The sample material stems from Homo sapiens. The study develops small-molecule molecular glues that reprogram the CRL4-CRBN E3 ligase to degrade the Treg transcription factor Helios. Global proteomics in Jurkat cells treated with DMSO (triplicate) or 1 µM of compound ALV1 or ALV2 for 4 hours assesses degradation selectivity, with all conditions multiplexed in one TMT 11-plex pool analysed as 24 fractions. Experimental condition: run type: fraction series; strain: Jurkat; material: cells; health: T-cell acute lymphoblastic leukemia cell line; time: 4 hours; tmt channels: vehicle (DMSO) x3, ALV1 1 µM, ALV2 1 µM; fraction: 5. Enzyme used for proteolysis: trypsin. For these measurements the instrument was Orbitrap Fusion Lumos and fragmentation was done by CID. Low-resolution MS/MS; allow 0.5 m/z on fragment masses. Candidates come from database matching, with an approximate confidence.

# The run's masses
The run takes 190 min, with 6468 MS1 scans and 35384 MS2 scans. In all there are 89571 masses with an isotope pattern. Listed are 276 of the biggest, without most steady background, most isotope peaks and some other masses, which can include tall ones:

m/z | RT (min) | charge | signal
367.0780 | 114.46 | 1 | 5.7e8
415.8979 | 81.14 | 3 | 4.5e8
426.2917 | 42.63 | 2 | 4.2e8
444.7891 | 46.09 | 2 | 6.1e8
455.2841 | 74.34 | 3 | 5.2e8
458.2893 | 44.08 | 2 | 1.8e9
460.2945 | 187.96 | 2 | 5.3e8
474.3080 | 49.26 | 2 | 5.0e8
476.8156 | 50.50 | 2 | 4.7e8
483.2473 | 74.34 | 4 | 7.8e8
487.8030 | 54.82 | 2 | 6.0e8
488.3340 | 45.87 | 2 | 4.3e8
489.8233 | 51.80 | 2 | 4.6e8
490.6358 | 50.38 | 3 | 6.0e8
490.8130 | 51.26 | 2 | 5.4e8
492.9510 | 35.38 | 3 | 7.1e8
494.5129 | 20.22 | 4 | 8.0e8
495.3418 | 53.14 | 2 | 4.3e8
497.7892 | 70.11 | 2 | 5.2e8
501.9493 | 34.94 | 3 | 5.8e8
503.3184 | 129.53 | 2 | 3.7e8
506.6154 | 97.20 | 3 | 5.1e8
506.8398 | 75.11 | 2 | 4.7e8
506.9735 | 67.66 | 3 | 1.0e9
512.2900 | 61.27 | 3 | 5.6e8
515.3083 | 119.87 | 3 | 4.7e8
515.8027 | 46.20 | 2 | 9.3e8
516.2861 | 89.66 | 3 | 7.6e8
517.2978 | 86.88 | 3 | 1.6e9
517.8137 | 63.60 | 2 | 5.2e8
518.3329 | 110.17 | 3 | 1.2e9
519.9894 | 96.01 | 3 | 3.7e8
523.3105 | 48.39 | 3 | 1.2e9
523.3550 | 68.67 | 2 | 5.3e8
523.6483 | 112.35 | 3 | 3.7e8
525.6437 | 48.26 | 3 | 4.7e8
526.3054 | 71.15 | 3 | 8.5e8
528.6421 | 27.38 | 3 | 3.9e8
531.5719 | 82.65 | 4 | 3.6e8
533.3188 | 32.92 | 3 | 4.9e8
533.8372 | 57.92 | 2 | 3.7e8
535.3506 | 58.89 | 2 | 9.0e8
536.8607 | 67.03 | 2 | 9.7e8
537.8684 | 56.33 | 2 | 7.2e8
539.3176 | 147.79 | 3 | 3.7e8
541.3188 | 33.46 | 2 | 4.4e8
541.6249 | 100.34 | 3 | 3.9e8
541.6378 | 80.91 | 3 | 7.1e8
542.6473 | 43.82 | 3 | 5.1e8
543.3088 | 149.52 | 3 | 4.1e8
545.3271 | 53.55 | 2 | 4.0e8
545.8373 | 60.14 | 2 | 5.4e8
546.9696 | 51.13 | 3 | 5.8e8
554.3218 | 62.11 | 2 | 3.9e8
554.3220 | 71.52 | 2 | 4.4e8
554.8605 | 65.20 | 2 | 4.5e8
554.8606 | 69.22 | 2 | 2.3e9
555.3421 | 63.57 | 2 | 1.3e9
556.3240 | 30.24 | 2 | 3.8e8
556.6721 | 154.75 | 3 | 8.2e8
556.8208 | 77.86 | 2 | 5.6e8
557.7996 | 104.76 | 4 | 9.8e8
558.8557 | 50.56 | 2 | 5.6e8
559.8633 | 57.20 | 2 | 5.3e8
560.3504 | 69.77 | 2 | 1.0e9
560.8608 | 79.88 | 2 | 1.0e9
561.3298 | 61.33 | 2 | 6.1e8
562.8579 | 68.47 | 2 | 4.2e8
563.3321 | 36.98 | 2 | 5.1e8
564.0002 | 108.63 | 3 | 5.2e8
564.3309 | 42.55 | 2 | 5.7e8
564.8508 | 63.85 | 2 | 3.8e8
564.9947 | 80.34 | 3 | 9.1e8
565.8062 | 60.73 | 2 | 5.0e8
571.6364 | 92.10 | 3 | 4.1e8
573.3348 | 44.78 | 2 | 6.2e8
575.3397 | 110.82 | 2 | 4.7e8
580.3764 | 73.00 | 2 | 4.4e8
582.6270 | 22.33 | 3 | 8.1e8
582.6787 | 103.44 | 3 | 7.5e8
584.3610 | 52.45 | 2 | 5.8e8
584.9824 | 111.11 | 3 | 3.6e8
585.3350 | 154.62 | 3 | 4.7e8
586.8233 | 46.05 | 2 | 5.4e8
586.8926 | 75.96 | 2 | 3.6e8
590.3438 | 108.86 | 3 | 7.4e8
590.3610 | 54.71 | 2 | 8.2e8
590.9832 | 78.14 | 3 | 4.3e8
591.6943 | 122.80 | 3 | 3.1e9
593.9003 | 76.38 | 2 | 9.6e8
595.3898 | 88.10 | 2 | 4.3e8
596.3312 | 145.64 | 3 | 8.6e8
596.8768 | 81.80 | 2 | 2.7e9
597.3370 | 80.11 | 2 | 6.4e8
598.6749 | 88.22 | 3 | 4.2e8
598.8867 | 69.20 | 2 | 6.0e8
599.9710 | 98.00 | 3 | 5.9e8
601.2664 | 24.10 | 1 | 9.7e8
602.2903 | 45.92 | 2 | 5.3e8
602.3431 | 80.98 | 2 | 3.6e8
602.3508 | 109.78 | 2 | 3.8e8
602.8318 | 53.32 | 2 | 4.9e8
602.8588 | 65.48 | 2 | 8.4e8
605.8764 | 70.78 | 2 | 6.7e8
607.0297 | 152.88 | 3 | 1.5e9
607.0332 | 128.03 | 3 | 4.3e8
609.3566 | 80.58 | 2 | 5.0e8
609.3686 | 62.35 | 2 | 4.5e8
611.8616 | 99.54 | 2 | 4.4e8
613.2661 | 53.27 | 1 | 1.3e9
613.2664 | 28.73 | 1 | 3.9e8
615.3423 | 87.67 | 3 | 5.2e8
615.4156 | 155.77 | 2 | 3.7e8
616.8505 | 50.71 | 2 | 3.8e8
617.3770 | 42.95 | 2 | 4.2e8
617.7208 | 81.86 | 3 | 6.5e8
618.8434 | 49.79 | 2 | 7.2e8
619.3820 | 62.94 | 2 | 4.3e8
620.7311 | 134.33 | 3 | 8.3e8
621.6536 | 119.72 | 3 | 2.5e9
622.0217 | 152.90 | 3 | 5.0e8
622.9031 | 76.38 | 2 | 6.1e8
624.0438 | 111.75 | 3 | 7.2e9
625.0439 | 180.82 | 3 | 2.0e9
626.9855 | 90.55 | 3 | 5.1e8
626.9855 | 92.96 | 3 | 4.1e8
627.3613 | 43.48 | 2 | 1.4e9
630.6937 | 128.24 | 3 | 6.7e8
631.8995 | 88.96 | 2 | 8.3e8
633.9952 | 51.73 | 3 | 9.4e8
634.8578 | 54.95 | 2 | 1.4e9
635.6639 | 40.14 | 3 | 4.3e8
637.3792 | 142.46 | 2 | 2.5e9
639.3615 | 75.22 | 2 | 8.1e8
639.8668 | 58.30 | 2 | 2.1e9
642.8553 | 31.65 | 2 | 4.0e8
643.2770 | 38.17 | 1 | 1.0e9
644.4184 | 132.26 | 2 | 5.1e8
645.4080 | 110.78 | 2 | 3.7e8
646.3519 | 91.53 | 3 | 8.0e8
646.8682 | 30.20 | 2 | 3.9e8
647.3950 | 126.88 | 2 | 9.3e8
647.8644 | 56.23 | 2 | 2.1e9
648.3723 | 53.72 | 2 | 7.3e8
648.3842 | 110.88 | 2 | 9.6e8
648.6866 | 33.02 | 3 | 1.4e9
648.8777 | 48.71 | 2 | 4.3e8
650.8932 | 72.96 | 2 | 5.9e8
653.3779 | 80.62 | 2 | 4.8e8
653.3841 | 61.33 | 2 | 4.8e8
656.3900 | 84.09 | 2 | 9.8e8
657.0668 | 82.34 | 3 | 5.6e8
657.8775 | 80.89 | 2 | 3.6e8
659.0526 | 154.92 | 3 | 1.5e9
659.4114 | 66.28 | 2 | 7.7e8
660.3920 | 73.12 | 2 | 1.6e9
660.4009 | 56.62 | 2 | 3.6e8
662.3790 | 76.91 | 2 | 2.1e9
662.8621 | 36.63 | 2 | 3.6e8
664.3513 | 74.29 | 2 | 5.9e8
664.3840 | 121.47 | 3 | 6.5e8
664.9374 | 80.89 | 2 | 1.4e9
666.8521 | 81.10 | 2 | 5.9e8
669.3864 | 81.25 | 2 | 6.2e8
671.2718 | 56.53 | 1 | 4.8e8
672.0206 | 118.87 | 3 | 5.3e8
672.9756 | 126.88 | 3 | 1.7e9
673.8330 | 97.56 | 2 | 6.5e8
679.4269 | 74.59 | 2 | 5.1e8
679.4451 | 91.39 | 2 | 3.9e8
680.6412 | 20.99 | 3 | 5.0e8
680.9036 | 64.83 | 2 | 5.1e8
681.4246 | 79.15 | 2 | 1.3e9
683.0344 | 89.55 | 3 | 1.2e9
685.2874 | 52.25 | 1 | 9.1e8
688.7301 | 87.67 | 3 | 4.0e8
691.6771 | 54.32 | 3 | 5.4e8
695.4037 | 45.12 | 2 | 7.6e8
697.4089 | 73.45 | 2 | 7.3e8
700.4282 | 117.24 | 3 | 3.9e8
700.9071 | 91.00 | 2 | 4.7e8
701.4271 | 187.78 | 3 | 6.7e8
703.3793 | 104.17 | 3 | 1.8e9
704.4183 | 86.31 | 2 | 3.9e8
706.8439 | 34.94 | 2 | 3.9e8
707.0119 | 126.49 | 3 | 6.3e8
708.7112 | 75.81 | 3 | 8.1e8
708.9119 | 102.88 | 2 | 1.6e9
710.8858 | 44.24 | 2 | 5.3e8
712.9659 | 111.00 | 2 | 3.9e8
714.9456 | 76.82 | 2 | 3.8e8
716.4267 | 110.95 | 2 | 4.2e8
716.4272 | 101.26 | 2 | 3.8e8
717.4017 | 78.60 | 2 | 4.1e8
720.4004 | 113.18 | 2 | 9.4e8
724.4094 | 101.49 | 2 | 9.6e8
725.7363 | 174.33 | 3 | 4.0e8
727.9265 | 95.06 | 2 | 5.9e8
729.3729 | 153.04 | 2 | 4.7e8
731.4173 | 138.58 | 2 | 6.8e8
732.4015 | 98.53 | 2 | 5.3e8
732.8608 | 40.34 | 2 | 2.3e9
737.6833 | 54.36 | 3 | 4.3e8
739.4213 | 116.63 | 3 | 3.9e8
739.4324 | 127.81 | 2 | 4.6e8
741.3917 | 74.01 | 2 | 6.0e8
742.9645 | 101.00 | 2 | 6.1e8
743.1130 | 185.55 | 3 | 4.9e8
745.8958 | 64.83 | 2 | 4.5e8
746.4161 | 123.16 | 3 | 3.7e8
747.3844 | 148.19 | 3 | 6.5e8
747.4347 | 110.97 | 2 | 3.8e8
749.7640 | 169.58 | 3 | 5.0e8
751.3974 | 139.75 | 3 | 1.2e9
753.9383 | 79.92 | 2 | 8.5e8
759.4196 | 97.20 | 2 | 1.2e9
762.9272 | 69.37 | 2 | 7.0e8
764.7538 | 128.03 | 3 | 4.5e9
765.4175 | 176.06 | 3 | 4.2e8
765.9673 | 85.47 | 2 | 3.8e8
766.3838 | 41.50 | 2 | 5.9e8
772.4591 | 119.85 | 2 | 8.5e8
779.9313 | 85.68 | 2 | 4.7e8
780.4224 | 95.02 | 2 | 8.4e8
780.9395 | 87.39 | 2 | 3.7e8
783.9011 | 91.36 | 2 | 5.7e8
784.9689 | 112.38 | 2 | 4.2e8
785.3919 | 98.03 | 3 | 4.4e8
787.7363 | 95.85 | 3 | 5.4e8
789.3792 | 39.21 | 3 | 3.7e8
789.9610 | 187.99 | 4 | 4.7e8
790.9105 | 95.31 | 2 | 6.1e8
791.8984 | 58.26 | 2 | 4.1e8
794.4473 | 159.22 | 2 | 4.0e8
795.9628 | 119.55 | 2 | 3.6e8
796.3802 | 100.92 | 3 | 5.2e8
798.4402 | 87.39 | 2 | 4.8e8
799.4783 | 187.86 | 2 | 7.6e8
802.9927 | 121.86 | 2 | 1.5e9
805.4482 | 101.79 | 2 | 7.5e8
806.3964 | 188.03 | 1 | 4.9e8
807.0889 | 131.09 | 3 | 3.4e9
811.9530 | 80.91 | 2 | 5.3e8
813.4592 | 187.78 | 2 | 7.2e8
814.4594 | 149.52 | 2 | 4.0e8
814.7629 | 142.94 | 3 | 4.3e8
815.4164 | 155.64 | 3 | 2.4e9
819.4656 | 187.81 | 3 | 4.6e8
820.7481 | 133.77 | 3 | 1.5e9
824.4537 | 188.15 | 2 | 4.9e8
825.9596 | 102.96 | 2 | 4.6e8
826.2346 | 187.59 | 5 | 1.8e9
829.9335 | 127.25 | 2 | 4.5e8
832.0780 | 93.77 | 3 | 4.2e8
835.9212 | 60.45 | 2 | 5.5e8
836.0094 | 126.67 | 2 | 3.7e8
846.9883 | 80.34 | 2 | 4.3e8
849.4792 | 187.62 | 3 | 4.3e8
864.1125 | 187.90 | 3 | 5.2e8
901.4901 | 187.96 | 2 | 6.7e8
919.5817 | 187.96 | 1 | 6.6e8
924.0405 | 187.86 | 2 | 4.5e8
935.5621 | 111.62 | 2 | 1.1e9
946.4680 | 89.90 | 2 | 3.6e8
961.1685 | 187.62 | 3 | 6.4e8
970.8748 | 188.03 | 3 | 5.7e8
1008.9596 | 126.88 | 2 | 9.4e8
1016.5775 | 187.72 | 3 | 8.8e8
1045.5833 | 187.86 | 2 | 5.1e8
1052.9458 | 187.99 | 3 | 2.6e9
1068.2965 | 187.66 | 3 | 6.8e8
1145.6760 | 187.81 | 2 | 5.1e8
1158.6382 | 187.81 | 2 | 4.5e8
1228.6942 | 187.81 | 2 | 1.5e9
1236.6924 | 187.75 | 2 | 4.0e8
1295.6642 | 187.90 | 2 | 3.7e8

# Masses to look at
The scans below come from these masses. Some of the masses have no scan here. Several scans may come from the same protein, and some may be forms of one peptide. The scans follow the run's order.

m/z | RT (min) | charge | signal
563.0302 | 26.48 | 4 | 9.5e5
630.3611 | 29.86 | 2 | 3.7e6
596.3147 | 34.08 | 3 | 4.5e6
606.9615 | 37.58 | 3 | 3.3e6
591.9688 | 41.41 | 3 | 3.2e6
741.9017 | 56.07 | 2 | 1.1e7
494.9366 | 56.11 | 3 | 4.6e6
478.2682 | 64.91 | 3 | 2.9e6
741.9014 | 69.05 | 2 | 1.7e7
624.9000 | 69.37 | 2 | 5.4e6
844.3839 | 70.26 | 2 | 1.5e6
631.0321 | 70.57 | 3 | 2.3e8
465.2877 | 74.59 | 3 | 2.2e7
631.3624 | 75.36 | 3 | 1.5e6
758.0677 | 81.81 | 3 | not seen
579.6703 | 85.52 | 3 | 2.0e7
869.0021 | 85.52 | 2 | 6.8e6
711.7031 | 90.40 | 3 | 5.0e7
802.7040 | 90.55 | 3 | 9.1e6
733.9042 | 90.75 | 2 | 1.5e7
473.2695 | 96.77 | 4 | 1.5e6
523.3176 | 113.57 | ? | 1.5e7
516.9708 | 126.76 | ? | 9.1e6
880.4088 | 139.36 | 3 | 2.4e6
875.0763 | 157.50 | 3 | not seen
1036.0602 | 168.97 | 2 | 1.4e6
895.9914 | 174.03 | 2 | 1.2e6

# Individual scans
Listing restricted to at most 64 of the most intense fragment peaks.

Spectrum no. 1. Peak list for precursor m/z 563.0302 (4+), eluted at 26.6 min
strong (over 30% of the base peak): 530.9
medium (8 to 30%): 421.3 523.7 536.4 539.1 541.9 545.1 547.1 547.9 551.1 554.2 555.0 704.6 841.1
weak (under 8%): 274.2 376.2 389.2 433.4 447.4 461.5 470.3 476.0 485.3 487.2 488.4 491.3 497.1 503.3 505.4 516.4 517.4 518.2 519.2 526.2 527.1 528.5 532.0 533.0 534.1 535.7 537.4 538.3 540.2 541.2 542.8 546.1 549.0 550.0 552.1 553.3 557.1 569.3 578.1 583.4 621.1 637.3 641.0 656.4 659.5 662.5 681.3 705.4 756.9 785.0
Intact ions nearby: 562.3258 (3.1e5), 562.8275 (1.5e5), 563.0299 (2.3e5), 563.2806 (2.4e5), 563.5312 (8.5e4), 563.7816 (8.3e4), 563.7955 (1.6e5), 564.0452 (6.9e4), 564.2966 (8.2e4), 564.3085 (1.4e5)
Possible identities:
#1 HVFGQPAK[+229.1629]ADQC[+57.0215]YEDVR - high
Protein: Coronin-1A (CORO1A, P31146)
Explained peaks:
mz,ion
274.2,y2+ +VR
389.2,y3+ +D
518.2,y4+ +E
681.3,y5+ +Y
421.3,y6++ +C[+57.0215]
841.1,y12++
569.3,b5+
547.9,b8++ +PAK[+229.1629]
523.7,b12+++
551.1,b5-H2O+
519.2,y4+ M+1
552.1,b5-H2O+ M+1

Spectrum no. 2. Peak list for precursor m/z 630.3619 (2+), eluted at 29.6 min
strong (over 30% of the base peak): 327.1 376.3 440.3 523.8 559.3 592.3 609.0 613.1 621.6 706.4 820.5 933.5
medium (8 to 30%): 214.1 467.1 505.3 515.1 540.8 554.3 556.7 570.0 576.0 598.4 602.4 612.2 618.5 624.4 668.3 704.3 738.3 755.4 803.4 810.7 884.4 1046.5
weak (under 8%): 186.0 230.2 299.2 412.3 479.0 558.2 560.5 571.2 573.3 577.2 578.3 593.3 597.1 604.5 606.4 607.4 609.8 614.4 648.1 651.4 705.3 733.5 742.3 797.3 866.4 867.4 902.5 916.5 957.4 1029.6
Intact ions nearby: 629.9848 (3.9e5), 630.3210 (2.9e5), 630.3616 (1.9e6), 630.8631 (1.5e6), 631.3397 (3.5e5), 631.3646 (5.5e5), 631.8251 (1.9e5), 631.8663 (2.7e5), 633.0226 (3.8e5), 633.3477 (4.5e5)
Possible identities:
#1 NVLLNNSEK[+229.1629] - high
Protein: RNA cytosine C(5)-methyltransferase NSUN2 (NSUN2, Q08J23)
Explained peaks:
mz,ion
376.3,y1+ +K[+229.1629]
505.3,y2+ +E
592.3,y3+ +S
706.4,y4+ +N
820.5,y5+ +N
933.5,y6+ +L
1046.5,y7+ +L
523.8,y7++
573.3,y8++ +V
214.1,b2+ +NV
327.1,b3+ +L
440.3,b4+ +L
554.3,b5+ +N
668.3,b6+ +N
755.4,b7+ +S
884.4,b8+ +E
803.4,y5-NH3+
916.5,y6-NH3+
1029.6,y7-NH3+
651.4,b6-NH3+
738.3,b7-NH3+
866.4,b8-H2O+
867.4,b8-NH3+
186.0,a2+
299.2,a3+
412.3,a4+
621.6,p-H2O++
593.3,y3+ M+1

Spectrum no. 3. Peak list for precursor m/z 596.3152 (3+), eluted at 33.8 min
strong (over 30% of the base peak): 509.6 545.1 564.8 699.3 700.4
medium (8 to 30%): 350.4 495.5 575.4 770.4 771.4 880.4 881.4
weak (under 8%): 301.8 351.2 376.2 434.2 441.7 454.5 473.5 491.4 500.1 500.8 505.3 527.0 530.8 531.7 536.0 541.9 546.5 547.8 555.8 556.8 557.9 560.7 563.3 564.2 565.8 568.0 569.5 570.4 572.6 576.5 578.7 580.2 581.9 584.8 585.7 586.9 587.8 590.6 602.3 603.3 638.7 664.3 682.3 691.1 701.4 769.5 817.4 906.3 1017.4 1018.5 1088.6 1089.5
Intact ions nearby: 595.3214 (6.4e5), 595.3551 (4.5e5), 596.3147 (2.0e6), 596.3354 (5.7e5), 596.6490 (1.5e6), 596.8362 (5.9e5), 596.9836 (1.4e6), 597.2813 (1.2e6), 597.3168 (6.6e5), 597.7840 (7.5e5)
Possible identities:
#1 [+229.1629]-IFSSSEHAPPAATSR - high
Protein: E3 ubiquitin-protein ligase RNF123 (RNF123, Q5XPI4)
Explained peaks:
mz,ion
505.3,y5+
602.3,y6+ +P
301.8,y6++
699.3,y7+ +P
350.4,y7++
770.4,y8+ +A
454.5,y9++ +H
880.4,b6+
509.6,b7++ +H
1088.6,b8+ +A
545.1,b8++
1018.5,y10-H2O+

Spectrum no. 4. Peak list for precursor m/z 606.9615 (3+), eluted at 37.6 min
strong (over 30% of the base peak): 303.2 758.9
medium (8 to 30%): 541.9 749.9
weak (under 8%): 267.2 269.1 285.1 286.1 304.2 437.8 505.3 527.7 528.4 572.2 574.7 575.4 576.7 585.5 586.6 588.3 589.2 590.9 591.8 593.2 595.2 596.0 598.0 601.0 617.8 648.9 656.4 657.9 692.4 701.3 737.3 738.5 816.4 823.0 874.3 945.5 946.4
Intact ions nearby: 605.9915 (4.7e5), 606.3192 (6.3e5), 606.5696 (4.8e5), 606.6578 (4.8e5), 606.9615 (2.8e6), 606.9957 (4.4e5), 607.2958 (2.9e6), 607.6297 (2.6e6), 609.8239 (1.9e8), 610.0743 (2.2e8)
Possible identities:
#1 [+229.1629]-ILEAC[+57.0215]EHMTSDQR - high
Protein: Exosome complex component RRP40 (EXOSC3, Q9NQT5)
Explained peaks:
mz,ion
303.2,y2+ +QR
737.3,y6+
874.3,y7+ +H
437.8,y7++
617.8,y10++ +AC[+57.0215]E
585.5,b3+ +[+229.1629]-ILE
656.4,b4+ +A
816.4,b5+ +C[+57.0215]
945.5,b6+ +E
541.9,b7++ +H
657.9,b9++ +MT
758.9,b11++ +SD
286.1,y2-NH3+
648.9,b9-H2O++
749.9,b11-H2O++
601.0,p-H2O+++
586.6,b3+ M+1
738.5,y6+ M+1
946.4,b6+ M+1

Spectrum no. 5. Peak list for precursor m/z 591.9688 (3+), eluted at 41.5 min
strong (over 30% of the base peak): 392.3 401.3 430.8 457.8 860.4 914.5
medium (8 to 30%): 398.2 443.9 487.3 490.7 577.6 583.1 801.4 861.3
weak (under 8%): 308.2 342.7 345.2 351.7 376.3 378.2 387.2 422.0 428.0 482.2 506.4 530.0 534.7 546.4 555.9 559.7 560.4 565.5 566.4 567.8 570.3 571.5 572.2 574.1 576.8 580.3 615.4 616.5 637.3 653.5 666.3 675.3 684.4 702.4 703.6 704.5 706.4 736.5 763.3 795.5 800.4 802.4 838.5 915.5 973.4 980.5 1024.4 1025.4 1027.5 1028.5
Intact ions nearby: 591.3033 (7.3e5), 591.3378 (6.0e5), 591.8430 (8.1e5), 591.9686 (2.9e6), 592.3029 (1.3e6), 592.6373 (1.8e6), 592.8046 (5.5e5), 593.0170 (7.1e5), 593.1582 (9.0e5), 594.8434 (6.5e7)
Possible identities:
#1 [+229.1629]-HTFSVLPGDC[+57.0215]QQR - high
Protein: Putative Polycomb group protein ASXL2 (ASXL2, Q76L83)
Explained peaks:
mz,ion
706.4,y5+
763.3,y6+ +G
860.4,y7+ +P
430.8,y7++
973.4,y8+ +L
487.3,y8++
580.3,y10++ +SV
615.4,b3+ +[+229.1629]-HTF
702.4,b4+ +S
351.7,b4++
801.4,b5+ +V
401.3,b5++
914.5,b6+ +L
457.8,b6++
506.4,b7++ +P
800.4,b12++
684.4,b4-H2O+
802.4,b5+ M+1
861.3,y7+ M+1
915.5,b6+ M+1

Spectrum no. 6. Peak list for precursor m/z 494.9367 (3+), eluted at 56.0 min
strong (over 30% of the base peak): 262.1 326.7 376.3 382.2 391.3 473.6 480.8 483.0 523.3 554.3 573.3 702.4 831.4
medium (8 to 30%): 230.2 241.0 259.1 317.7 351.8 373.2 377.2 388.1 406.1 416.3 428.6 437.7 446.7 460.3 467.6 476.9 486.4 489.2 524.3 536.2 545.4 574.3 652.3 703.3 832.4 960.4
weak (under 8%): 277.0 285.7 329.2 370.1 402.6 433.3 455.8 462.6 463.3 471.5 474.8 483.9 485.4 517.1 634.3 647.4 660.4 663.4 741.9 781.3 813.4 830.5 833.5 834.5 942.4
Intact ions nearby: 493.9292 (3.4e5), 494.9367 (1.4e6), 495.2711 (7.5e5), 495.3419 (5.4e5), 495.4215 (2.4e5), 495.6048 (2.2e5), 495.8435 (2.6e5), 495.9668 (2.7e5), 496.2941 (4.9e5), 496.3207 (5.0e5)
Possible identities:
#1 [+229.1629]-VMIEEEM[+15.9949]K[+229.1629] - high
Protein: MRG/MORF4L-binding protein (MRGBP, Q9NV56)
Explained peaks:
mz,ion
376.3,y1+ +K[+229.1629]
523.3,y2+ +M[+15.9949]
262.1,y2++
652.3,y3+ +E
326.7,y3++
781.3,y4+ +E
391.3,y4++
455.8,y5++ +E
329.2,b1+ +[+229.1629]-V
460.3,b2+ +M
573.3,b3+ +I
702.4,b4+ +E
351.8,b4++
831.4,b5+ +E
416.3,b5++
960.4,b6+ +E
480.8,b6++
554.3,b7++ +M[+15.9949]
634.3,y3-H2O+
446.7,y5-H2O++
813.4,b5-H2O+
545.4,a3+ or b7-H2O++
489.2,p-H2O+++
377.2,y1+ M+1
524.3,y2+ M+1
574.3,b3+ M+1
703.3,b4+ M+1
832.4,b5+ M+1

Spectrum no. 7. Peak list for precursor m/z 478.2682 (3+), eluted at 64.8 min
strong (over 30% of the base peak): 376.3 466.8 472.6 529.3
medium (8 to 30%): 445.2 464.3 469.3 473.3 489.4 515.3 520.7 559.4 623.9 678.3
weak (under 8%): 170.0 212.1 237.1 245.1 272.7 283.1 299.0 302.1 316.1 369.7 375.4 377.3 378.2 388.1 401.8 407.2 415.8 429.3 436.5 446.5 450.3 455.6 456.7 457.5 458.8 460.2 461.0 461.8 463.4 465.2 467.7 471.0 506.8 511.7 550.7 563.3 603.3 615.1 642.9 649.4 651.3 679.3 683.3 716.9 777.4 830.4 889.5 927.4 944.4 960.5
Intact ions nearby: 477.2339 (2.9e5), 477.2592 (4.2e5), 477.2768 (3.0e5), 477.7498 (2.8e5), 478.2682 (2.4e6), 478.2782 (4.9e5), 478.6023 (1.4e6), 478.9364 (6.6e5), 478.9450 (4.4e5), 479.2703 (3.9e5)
Possible identities:
#1 WERPNFNIK[+229.1629] - high
Protein: Large ribosomal subunit protein bL19m (MRPL19, P49406)
Explained peaks:
mz,ion
376.3,y1+ +K[+229.1629]
489.4,y2+ +I
603.3,y3+ +N
559.4,y7++
623.9,y8++ +E
316.1,b2+ +WE
683.3,b5+ +RPN
830.4,b6+ +F
415.8,b6++
944.4,b7+ +N
529.3,b8++ +I
927.4,b7-NH3+
520.7,b8-NH3++ or b8-H2O++
377.3,y1+ M+1

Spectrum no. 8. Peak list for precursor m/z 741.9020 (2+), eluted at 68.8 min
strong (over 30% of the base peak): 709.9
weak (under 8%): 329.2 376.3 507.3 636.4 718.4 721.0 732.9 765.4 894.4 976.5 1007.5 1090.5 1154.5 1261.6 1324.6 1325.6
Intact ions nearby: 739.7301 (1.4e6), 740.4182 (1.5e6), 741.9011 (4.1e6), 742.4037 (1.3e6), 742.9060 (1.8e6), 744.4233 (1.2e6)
Possible identities:
#1 [+229.1629]-VM[+15.9949]IEEEMK[+229.1629] - fairly high
Protein: MRG/MORF4L-binding protein (MRGBP, Q9NV56)
Explained peaks:
mz,ion
376.3,y1+ +K[+229.1629]
507.3,y2+ +M
636.4,y3+ +E
329.2,b1+ +[+229.1629]-V
718.4,b4+ +M[+15.9949]IE
976.5,b6+ +EE
1090.5,b7-NH3+

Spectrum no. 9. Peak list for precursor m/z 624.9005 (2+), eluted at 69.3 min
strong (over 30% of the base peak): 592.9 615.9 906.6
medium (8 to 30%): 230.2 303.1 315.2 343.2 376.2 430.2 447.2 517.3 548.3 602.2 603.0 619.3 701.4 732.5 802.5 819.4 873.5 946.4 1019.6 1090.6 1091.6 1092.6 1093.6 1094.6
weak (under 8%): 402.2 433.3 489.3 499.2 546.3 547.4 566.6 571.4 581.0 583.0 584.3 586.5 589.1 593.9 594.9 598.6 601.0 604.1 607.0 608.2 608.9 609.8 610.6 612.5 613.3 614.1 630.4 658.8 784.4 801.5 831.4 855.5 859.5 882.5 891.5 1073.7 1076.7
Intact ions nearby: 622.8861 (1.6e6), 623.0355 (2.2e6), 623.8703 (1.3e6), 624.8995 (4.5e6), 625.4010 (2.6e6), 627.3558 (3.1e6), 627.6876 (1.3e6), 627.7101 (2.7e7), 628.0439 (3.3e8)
Possible identities:
#1 [+229.1629]-LSSLATAK[+229.1629] - high
Protein: Serine/threonine-protein kinase haspin (HASPIN, Q8TF76)
Explained peaks:
mz,ion
376.2,y1+ +K[+229.1629]
447.2,y2+ +A
548.3,y3+ +T
619.3,y4+ +A
732.5,y5+ +L
819.4,y6+ +S
906.6,y7+ +S
343.2,b1+ +[+229.1629]-L
430.2,b2+ +S
517.3,b3+ +S
630.4,b4+ +L
701.4,b5+ +A
802.5,b6+ +T
873.5,b7+ +A
801.5,y6-H2O+
499.2,b3-H2O+
612.5,b4-H2O+
784.4,b6-H2O+
855.5,b7-H2O+
315.2,a1+
402.2,a2+
489.3,a3+
615.9,p-H2O++

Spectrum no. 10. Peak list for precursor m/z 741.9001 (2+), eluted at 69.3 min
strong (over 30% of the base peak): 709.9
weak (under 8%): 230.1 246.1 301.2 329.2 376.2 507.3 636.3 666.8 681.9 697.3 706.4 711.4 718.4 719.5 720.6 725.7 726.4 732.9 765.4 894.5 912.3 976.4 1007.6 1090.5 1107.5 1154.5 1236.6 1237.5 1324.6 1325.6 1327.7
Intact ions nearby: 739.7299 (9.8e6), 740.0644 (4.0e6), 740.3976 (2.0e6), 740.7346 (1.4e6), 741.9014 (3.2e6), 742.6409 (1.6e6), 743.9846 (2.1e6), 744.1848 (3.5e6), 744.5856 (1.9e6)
Same precursor as scan 8. Shared peaks include that scan's b6+, y1+, y2+ and y3+.
Possible identities:
#1 [+229.1629]-VM[+15.9949]IEEEMK[+229.1629] - fairly high
Protein: MRG/MORF4L-binding protein (MRGBP, Q9NV56)
Explained peaks:
mz,ion
376.2,y1+ +K[+229.1629]
507.3,y2+ +M
636.3,y3+ +E
976.4,b6+
1107.5,b7+ +M
1090.5,b7-NH3+
732.9,p-H2O++

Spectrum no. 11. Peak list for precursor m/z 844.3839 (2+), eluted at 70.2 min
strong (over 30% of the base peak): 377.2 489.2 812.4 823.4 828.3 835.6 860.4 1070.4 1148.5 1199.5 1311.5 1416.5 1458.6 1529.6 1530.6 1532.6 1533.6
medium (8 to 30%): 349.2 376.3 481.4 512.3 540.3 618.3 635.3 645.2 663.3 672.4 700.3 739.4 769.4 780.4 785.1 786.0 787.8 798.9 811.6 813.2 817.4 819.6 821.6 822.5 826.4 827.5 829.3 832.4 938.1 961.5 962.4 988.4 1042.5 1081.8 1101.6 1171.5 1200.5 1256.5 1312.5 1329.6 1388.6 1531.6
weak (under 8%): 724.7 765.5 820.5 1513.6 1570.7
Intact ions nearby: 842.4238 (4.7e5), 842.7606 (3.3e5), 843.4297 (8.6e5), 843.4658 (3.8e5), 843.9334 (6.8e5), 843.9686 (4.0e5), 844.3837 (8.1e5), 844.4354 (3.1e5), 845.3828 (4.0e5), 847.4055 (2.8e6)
Possible identities:
#1 [+229.1629]-FYC[+57.0215]C[+57.0215]PIEGC[+57.0215]PR - high
Protein: ATM interactor (ATMIN, O43313)
Explained peaks:
mz,ion
489.2,y4+
618.3,y5+ +E
828.3,y7+ +PI
988.4,y8+ +C[+57.0215]
1148.5,y9+ +C[+57.0215]
1311.5,y10+ +Y
377.2,b1+ +[+229.1629]-F
540.3,b2+ +Y
700.3,b3+ +C[+57.0215]
860.4,b4+ +C[+57.0215]
1070.4,b6+ +PI
1199.5,b7+ +E
1256.5,b8+ +G
1416.5,b9+ +C[+57.0215]
1513.6,b10+ +P
349.2,a1+
512.3,a2+
672.4,a3+
832.4,a4+
1042.5,a6+
1171.5,a7+
1388.6,a9+
835.6,p-H2O++
829.3,y7+ M+1
1200.5,b7+ M+1
1312.5,y10+ M+1

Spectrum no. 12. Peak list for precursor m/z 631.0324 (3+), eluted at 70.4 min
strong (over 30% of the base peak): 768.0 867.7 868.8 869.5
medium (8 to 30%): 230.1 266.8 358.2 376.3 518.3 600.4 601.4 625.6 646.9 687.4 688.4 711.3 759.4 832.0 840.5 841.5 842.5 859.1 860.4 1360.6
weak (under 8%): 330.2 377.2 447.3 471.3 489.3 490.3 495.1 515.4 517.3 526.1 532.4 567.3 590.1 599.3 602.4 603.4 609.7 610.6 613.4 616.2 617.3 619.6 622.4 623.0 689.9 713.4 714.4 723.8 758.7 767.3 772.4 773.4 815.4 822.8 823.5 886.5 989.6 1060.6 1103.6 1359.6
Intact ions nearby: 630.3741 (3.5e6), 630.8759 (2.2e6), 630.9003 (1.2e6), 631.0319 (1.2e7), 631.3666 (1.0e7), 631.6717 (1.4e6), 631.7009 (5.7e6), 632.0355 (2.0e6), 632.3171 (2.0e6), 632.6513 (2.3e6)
Possible identities:
#1 [+229.1629]-QIEIQFAQGDRK[+229.1629] - high
Protein: Serine/arginine-rich splicing factor 10 (SRSF10, O75494) (or a close relative)
Explained peaks:
mz,ion
376.3,y1+ +K[+229.1629]
532.4,y2+ +R
266.8,y2++
526.1,y7++
590.1,y8++ +Q
646.9,y9++ +I
711.3,y10++ +E
767.3,y11++ +I
358.2,b1+ +[+229.1629]-Q
471.3,b2+ +I
600.4,b3+ +E
713.4,b4+ +I
495.1,b6++ +QF
623.0,b9++ +AQG
1359.6,b10+ +D
515.4,y2-NH3+
687.4,y4-NH3+
815.4,y5-NH3+
823.5,b5-H2O+
330.2,a1+
377.2,y1+ M+1
601.4,b3+ M+1

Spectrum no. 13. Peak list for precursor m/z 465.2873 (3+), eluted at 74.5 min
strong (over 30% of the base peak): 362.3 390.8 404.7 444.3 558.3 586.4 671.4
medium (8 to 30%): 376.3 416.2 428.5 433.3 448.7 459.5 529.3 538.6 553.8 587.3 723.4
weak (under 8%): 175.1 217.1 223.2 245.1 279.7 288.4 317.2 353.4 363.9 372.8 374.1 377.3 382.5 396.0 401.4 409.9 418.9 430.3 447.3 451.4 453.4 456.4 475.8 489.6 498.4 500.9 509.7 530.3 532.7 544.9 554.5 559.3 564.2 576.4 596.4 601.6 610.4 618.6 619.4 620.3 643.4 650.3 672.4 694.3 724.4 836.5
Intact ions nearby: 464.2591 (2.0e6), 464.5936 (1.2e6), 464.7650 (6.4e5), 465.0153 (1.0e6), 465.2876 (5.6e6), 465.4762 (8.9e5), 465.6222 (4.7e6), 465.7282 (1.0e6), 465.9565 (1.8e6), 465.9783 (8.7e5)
Possible identities:
#1 [+229.1629]-SLQLHGLQLR - high
Protein: RNA cytosine C(5)-methyltransferase NSUN2 (NSUN2, Q08J23)
Explained peaks:
mz,ion
175.1,y1+ +R
416.2,y3+ +QL
529.3,y4+ +L
586.4,y5+ +G
723.4,y6+ +H
362.3,y6++
836.5,y7+ +L
418.9,y7++
317.2,b1+ +[+229.1629]-S
430.3,b2+ +L
558.3,b3+ +Q
671.4,b4+ +L
404.7,b5++ +H
433.3,b6++ +G
553.8,b8++ +LQ
610.4,b9++ +L
643.4,a4+
459.5,p-H2O+++
559.3,b3+ M+1
587.3,y5+ M+1
672.4,b4+ M+1
724.4,y6+ M+1

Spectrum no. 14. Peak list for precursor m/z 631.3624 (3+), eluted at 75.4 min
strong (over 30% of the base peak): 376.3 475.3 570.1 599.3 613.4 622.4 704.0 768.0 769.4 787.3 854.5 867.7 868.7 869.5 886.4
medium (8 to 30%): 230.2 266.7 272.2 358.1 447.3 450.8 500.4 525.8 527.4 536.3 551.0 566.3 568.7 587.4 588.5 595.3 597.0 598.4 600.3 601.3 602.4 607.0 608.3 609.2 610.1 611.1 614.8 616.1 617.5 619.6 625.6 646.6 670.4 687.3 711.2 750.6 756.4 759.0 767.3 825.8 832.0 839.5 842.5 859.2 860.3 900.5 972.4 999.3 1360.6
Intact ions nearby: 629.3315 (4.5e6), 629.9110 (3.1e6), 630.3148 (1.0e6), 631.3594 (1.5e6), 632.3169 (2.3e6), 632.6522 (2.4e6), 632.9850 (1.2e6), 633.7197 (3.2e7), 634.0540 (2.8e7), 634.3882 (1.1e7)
Compared with scan 12, the neutral mass is about 0.99 Da heavier. The peaks in common include that scan's b1+, y1+, y2++ and y7++.
Possible identities:
#1 [+229.1629]-QIEIQ[+0.9840]FAQGDRK[+229.1629] - low
#2 [+229.1629]-Q[+0.9840]IEIQFAQGDRK[+229.1629] - very low
The doubt is over which residue is modified.
Protein: Serine/arginine-rich splicing factor 10 (SRSF10, O75494) (or a close relative), if the peptide is right
Explained peaks, assuming the first:
mz,ion
376.3,y1+ +K[+229.1629]
266.7,y2++ +R
525.8,y7++
768.0,y11++
358.1,b1+ +[+229.1629]-Q
842.5,b5+
1360.6,b10+
687.3,y4-NH3+
759.0,b11++ or y11-H2O++
625.6,p-H2O+++

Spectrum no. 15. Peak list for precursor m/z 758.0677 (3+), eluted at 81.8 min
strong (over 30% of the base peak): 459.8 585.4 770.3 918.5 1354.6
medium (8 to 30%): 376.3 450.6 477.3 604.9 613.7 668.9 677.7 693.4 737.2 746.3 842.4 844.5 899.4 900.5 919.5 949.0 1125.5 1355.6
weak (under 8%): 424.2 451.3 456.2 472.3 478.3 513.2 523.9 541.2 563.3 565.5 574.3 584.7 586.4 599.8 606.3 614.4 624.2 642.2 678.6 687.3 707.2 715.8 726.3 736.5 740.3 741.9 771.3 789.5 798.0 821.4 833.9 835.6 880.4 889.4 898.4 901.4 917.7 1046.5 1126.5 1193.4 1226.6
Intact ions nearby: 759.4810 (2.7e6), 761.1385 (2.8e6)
Possible identities:
#1 [+229.1629]-ELLPC[+57.0215]GPETQPQSETK[+229.1629] - high
Protein: Putative Polycomb group protein ASXL2 (ASXL2, Q76L83)
Explained peaks:
mz,ion
376.3,y1+ +K[+229.1629]
477.3,y2+ +T
606.3,y3+ +E
693.4,y4+ +S
821.4,y5+ +Q
918.5,y6+ +P
459.8,y6++
1046.5,y7+ +Q
523.9,y7++
574.3,y8++ +T
687.3,y10++ +PE
715.8,y11++ +G
844.5,y13++ +PC[+57.0215]
472.3,b2+ +[+229.1629]-EL
585.4,b3+ +L
842.4,b5+ +PC[+57.0215]
899.4,b6+ +G
1125.5,b8+ +PE
563.3,b8++
1226.6,b9+ +T
613.7,b9++
1354.6,b10+ +Q
677.7,b10++
833.9,b13++ +PQS
898.4,b14++ +E
604.9,b9-H2O++
668.9,b10-H2O++
889.4,b14-H2O++
478.3,y2+ M+1
586.4,b3+ M+1
919.5,y6+ M+1
1126.5,b8+ M+1
1355.6,b10+ M+1

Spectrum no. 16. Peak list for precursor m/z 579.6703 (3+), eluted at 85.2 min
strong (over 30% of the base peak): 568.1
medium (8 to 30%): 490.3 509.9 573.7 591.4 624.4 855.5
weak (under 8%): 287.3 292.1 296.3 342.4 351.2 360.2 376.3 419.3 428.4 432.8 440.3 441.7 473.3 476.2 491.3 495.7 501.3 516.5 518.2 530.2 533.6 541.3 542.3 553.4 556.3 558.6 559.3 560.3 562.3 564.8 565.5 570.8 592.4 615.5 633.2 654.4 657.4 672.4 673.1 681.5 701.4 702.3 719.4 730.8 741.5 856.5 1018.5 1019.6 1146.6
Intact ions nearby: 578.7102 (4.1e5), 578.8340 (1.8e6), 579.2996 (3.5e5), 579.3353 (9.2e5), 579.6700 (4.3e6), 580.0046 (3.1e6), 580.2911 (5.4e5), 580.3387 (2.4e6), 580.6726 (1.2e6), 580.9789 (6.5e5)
Possible identities:
#1 [+229.1629]-PLTLSNYQTNK[+229.1629] - high
Protein: Cystatin-B (CSTB, P04080)
Explained peaks:
mz,ion
376.3,y1+ +K[+229.1629]
490.3,y2+ +N
591.4,y3+ +T
719.4,y4+ +Q
360.2,y4++
441.7,y5++ +Y
654.4,b4+
741.5,b5+ +S
855.5,b6+ +N
1018.5,b7+ +Y
509.9,b7++
1146.6,b8+ +Q
624.4,b9++ +T
701.4,y4-H2O+
432.8,y5-H2O++
419.3,b6-H2O++
672.4,b10-H2O++
491.3,y2+ M+1
592.4,y3+ M+1
702.3,y4-H2O+ M+1
856.5,b6+ M+1
1019.6,b7+ M+1

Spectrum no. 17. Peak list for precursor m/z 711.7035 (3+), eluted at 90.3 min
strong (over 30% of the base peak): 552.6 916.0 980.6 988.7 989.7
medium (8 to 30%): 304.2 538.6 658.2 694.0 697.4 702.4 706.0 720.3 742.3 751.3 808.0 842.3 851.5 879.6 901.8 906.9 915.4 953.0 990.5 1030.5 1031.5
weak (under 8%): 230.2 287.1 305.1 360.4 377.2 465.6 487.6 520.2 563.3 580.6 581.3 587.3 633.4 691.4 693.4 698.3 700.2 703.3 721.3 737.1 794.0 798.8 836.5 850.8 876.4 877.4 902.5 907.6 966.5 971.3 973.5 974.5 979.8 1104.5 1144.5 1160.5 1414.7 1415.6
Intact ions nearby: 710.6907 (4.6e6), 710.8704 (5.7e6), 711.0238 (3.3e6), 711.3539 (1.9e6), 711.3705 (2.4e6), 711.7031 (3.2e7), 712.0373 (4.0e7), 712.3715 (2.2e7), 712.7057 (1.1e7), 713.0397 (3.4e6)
Possible identities:
#1 [+229.1629]-FWRPGTEGPGVSISEER - high
Protein: Probable ATP-dependent RNA helicase DHX35 (DHX35, Q9H5Z1)
Explained peaks:
mz,ion
304.2,y2+ +ER
520.2,y4+ +SE
633.4,y5+ +I
720.3,y6+ +S
876.4,y8+ +GV
973.5,y9+ +P
1030.5,y10+ +G
1414.7,y14+
377.2,b1+ +[+229.1629]-F
563.3,b2+ +W
360.4,b3++ +R
974.5,b6+ +PGT
552.6,b7++ +E
1160.5,b8+ +G
658.2,b10++ +PG
751.3,b12++ +VS
851.5,b14++ +IS
915.4,b15++ +E
287.1,y2-NH3+
691.4,a3+
702.4,y6-H2O+ or b3-NH3+
742.3,b12-H2O++ or b12-NH3++
906.9,b15-H2O++ or b15-NH3++
706.0,p-H2O+++
721.3,y6+ M+1

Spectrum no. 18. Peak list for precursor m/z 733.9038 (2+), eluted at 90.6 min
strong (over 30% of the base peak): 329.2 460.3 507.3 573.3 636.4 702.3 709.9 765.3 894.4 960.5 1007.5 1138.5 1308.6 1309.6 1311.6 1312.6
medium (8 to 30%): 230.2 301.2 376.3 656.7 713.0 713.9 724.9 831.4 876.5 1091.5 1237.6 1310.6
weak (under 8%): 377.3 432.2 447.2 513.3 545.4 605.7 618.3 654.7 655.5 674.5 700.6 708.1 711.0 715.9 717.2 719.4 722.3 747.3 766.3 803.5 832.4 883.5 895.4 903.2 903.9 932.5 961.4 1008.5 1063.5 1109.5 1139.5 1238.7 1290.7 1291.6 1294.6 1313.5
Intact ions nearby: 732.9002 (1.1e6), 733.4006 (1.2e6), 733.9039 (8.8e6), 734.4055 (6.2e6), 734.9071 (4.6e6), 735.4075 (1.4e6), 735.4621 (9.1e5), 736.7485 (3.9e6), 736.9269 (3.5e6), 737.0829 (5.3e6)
Against scan 10, this peptide measures about 15.99 Da lighter. Shared peaks include that scan's y1+, y2+ and y3+. Shifted by that mass: scan 10's b6+ to 960.5, b7+ to 1091.5.
Possible identities:
#1 [+229.1629]-VMIEEEMK[+229.1629] - high
Protein: MRG/MORF4L-binding protein (MRGBP, Q9NV56)
Explained peaks:
mz,ion
376.3,y1+ +K[+229.1629]
507.3,y2+ +M
636.4,y3+ +E
765.3,y4+ +E
894.4,y5+ +E
1007.5,y6+ +I
1138.5,y7+ +M
329.2,b1+ +[+229.1629]-V
460.3,b2+ +M
573.3,b3+ +I
702.3,b4+ +E
831.4,b5+ +E
960.5,b6+ +E
1091.5,b7+ +M
618.3,y3-H2O+
747.3,y4-H2O+
301.2,a1+
432.2,a2+
545.4,a3+
674.5,a4+
803.5,a5+
932.5,a6+
1063.5,a7+
724.9,p-H2O++
377.3,y1+ M+1
766.3,y4+ M+1
832.4,b5+ M+1
895.4,y5+ M+1
961.4,b6+ M+1
1008.5,y6+ M+1
1139.5,y7+ M+1

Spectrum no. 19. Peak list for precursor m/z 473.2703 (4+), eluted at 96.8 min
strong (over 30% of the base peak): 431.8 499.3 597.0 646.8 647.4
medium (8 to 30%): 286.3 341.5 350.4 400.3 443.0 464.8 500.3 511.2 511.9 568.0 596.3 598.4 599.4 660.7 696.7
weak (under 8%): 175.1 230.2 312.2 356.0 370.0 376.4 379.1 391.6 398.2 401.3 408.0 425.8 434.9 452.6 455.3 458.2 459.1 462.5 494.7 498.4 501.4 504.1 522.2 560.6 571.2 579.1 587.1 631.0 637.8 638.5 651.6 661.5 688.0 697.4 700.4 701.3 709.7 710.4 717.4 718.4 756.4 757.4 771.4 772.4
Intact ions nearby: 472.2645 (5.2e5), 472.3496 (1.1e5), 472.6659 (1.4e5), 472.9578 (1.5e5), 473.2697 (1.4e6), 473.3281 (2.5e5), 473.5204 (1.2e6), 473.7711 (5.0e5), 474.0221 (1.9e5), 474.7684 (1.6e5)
Possible identities:
#1 [+229.1629]-LGVVTGLHLAEVC[+57.0215]HR - high
Protein: Natural resistance-associated macrophage protein 2 (SLC11A2, P49281)
Explained peaks:
mz,ion
175.1,y1+ +R
312.2,y2+ +H
571.2,y4+ +VC[+57.0215]
286.3,y4++
700.4,y5+ +E
771.4,y6+ +A
443.0,y7++ +L
511.2,y8++ +H
568.0,y9++ +L
646.8,y11++ +TG
431.8,y11+++
696.7,y12++ +V
464.8,y12+++
400.3,b2+ +[+229.1629]-LG
499.3,b3+ +V
598.4,b4+ +V
756.4,b6+ +TG
660.7,b11++
596.3,y10++ or b10++
401.3,b2+ M+1
500.3,b3+ M+1
599.4,b4+ M+1

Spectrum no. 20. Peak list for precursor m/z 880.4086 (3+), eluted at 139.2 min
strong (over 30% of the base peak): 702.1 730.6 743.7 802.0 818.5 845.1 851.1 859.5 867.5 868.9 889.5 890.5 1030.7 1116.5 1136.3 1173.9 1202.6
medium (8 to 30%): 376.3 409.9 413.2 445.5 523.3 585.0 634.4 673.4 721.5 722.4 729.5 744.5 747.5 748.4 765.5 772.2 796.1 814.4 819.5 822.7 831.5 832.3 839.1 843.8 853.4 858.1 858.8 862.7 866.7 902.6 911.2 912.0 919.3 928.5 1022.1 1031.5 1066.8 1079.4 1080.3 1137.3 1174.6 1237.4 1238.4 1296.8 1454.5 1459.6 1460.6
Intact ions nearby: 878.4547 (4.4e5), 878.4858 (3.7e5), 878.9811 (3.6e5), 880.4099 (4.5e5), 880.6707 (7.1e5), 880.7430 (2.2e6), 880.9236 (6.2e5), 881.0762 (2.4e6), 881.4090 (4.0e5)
Possible identities:
#1 [+229.1629]-VFTGLAAPSLDTTGC[+57.0215]C[+57.0215]NHVDGM[+15.9949]A - high
Protein: WD repeat and coiled-coil-containing protein (WDCP, Q9H6R7)
Explained peaks:
mz,ion
919.3,y8+
1079.4,y9+ +C[+57.0215]
1136.3,y10+ +G
1237.4,y11+ +T
911.2,y17++
634.4,b4+
747.5,b5+ +L
818.5,b6+ +A
889.5,b7+ +A
702.1,b12++
1066.8,b18++
1116.5,b19++ +V
1173.9,b20++ +D
729.5,b5-H2O+
743.7,b13-H2O++
819.5,b6+ M+1
890.5,b7+ M+1
1080.3,y9+ M+1
1137.3,y10+ M+1

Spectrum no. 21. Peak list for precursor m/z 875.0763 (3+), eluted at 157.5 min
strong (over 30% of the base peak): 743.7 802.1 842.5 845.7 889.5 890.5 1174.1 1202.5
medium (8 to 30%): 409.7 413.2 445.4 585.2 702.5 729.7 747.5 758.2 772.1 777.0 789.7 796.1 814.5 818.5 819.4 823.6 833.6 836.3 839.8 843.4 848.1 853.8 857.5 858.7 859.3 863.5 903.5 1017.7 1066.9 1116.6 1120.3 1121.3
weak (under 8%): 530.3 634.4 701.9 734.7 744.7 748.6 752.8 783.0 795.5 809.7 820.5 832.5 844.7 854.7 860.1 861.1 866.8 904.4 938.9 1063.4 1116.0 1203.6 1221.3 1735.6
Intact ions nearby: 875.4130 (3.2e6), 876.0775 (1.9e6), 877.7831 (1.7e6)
Compared with scan 20, the neutral mass is about 16.00 Da lighter. The peaks in common include that scan's b4+, b5+, b6+, b7+, b12++ and b18++. Shifted by that mass: that scan's y9+ to 1063.4, y10+ to 1120.3, y11+ to 1221.3.
Possible identities:
#1 [+229.1629]-VFTGLAAPSLDTTGC[+57.0215]C[+57.0215]NHVDGMA - high
Protein: WD repeat and coiled-coil-containing protein (WDCP, Q9H6R7)
Explained peaks:
mz,ion
1063.4,y9+
1120.3,y10+ +G
1221.3,y11+ +T
938.9,y18++
634.4,b4+
747.5,b5+ +L
818.5,b6+ +A
409.7,b6++
889.5,b7+ +A
445.4,b7++
701.9,b12++
752.8,b13++ +T
1066.9,b18++
1116.0,b19++ +V
1202.5,b21++ +DG
772.1,b14-H2O++
743.7,b13-H2O++ or y7+
903.5,y8+ or y17++
748.6,b5+ M+1
890.5,b7+ M+1
1121.3,y10+ M+1

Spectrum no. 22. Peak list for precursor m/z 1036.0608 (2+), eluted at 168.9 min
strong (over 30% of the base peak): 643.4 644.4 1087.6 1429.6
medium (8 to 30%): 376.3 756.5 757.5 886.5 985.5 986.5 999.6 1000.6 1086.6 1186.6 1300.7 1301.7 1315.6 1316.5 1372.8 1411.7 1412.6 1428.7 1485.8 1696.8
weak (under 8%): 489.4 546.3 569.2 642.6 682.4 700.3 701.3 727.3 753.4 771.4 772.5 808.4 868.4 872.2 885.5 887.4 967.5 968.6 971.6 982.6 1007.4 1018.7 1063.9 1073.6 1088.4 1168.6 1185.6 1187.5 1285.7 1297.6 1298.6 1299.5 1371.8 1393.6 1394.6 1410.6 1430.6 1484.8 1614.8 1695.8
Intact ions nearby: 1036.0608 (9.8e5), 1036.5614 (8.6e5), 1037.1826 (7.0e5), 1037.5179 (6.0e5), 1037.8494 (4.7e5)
Possible identities:
#1 SEGALELADVSNELPGLK[+229.1629] - high
Protein: RNA cytosine C(5)-methyltransferase NSUN2 (NSUN2, Q08J23)
Explained peaks:
mz,ion
376.3,y1+ +K[+229.1629]
489.4,y2+ +L
546.3,y3+ +G
643.4,y4+ +P
756.5,y5+ +L
885.5,y6+ +E
999.6,y7+ +N
1086.6,y8+ +S
1185.6,y9+ +V
1300.7,y10+ +D
1371.8,y11+ +A
1484.8,y12+ +L
700.3,b7+
771.4,b8+ +A
886.5,b9+ +D
985.5,b10+ +V
1186.6,b12+ +SN
1315.6,b13+ +E
1428.7,b14+ +L
1695.8,b17+ +PGL
982.6,y7-NH3+
569.2,b6-H2O+
682.4,b7-H2O+
753.4,b8-H2O+
868.4,b9-H2O+
967.5,b10-H2O+
1297.6,b13-H2O+
1298.6,b13-NH3+
1410.6,b14-H2O+
1411.7,b14-NH3+
644.4,y4+ M+1
757.5,y5+ M+1
887.4,b9+ M+1
968.6,b10-H2O+ M+1
1187.5,b12+ M+1
1412.6,b14-NH3+ M+1

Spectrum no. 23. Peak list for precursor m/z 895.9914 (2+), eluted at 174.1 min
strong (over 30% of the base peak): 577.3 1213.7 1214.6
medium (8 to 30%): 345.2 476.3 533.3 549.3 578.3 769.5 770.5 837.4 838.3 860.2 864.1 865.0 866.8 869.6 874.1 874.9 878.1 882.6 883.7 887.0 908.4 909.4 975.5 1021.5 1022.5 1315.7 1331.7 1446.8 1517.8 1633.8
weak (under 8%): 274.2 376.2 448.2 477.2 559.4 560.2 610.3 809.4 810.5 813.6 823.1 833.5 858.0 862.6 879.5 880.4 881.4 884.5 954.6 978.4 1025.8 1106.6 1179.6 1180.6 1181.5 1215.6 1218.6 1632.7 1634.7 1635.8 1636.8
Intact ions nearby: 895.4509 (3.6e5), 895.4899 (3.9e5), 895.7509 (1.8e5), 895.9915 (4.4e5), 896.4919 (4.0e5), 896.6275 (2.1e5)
Possible identities:
#1 [+229.1629]-DMTPYALPVIGEVR as its M+1 isotope - high
Protein: WD repeat and coiled-coil-containing protein (WDCP, Q9H6R7)
Explained peaks:
mz,ion
274.2,y2+ +VR
769.5,y7+
882.6,y8+ +L
1213.7,y11+ +PYA
345.2,b1+ +[+229.1629]-D
476.3,b2+ +M
577.3,b3+ +T
837.4,b5+ +PY
908.4,b6+ +A
1021.5,b7+ +L
376.2,y7-H2O++
560.2,b3-NH3+
448.2,a2+
549.3,a3+
809.4,a5+
880.4,a6+
477.2,b2+ M+1
578.3,b3+ M+1

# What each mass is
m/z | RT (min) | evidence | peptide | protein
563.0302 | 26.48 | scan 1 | HVFGQPAK[+229.1629]ADQC[+57.0215]YEDVR | CORO1A
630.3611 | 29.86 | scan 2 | NVLLNNSEK[+229.1629] | NSUN2
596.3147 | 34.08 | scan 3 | [+229.1629]-IFSSSEHAPPAATSR | RNF123
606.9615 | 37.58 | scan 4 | [+229.1629]-ILEAC[+57.0215]EHMTSDQR | EXOSC3
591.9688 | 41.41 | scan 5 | [+229.1629]-HTFSVLPGDC[+57.0215]QQR | ASXL2
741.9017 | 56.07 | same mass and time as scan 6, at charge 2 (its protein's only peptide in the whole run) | [+229.1629]-VMIEEEM[+15.9949]K[+229.1629] | MRGBP (rests on one peptide)
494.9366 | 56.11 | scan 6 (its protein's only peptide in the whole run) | [+229.1629]-VMIEEEM[+15.9949]K[+229.1629] | MRGBP (rests on one peptide)
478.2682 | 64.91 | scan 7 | WERPNFNIK[+229.1629] | MRPL19
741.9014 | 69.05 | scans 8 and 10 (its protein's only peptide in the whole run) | [+229.1629]-VM[+15.9949]IEEEMK[+229.1629] | MRGBP (rests on one peptide)
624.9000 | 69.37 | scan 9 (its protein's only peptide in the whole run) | [+229.1629]-LSSLATAK[+229.1629] | HASPIN (rests on one peptide)
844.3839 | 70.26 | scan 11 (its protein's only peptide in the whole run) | [+229.1629]-FYC[+57.0215]C[+57.0215]PIEGC[+57.0215]PR | ATMIN (rests on one peptide)
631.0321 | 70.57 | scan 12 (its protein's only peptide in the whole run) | [+229.1629]-QIEIQFAQGDRK[+229.1629] | SRSF10 (or a close relative) (rests on one peptide)
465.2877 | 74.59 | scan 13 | [+229.1629]-SLQLHGLQLR | NSUN2
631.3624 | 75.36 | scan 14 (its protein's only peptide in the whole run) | [+229.1629]-QIEIQ[+0.9840]FAQGDRK[+229.1629] (uncertain) | SRSF10 (or a close relative), if the peptide is right (rests on one peptide)
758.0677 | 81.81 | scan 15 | [+229.1629]-ELLPC[+57.0215]GPETQPQSETK[+229.1629] | ASXL2
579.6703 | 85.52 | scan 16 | [+229.1629]-PLTLSNYQTNK[+229.1629] | CSTB
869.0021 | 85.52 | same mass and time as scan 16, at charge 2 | [+229.1629]-PLTLSNYQTNK[+229.1629] | CSTB
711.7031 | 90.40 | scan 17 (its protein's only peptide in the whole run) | [+229.1629]-FWRPGTEGPGVSISEER | DHX35 (rests on one peptide)
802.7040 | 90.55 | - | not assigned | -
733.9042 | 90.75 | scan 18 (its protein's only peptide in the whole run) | [+229.1629]-VMIEEEMK[+229.1629] | MRGBP (rests on one peptide)
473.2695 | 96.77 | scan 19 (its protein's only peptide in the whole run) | [+229.1629]-LGVVTGLHLAEVC[+57.0215]HR | SLC11A2 (rests on one peptide)
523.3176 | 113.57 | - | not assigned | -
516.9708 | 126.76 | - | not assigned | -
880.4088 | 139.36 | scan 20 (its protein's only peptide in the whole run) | [+229.1629]-VFTGLAAPSLDTTGC[+57.0215]C[+57.0215]NHVDGM[+15.9949]A | WDCP (rests on one peptide)
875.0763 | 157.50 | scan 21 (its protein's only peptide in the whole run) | [+229.1629]-VFTGLAAPSLDTTGC[+57.0215]C[+57.0215]NHVDGMA | WDCP (rests on one peptide)
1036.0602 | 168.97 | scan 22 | SEGALELADVSNELPGLK[+229.1629] | NSUN2
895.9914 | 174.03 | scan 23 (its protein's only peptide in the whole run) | [+229.1629]-DMTPYALPVIGEVR as its M+1 isotope | WDCP (rests on one peptide)

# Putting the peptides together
- Scans 2, 13 and 22: 3 peptides of RNA cytosine C(5)-methyltransferase NSUN2 (NSUN2, Q08J23). These scans cover residues 292-301, 339-356 and 569-577 of its 767 residues.
- Scans 5 and 15: 2 peptides of Putative Polycomb group protein ASXL2 (ASXL2, Q76L83). These scans cover residues 290-302 and 742-757 of its 1435 residues.
- Scans 20, 21 and 23: 2 peptides of WD repeat and coiled-coil-containing protein (WDCP, Q9H6R7). These scans cover residues 245-258 and 699-721 of its 721 residues.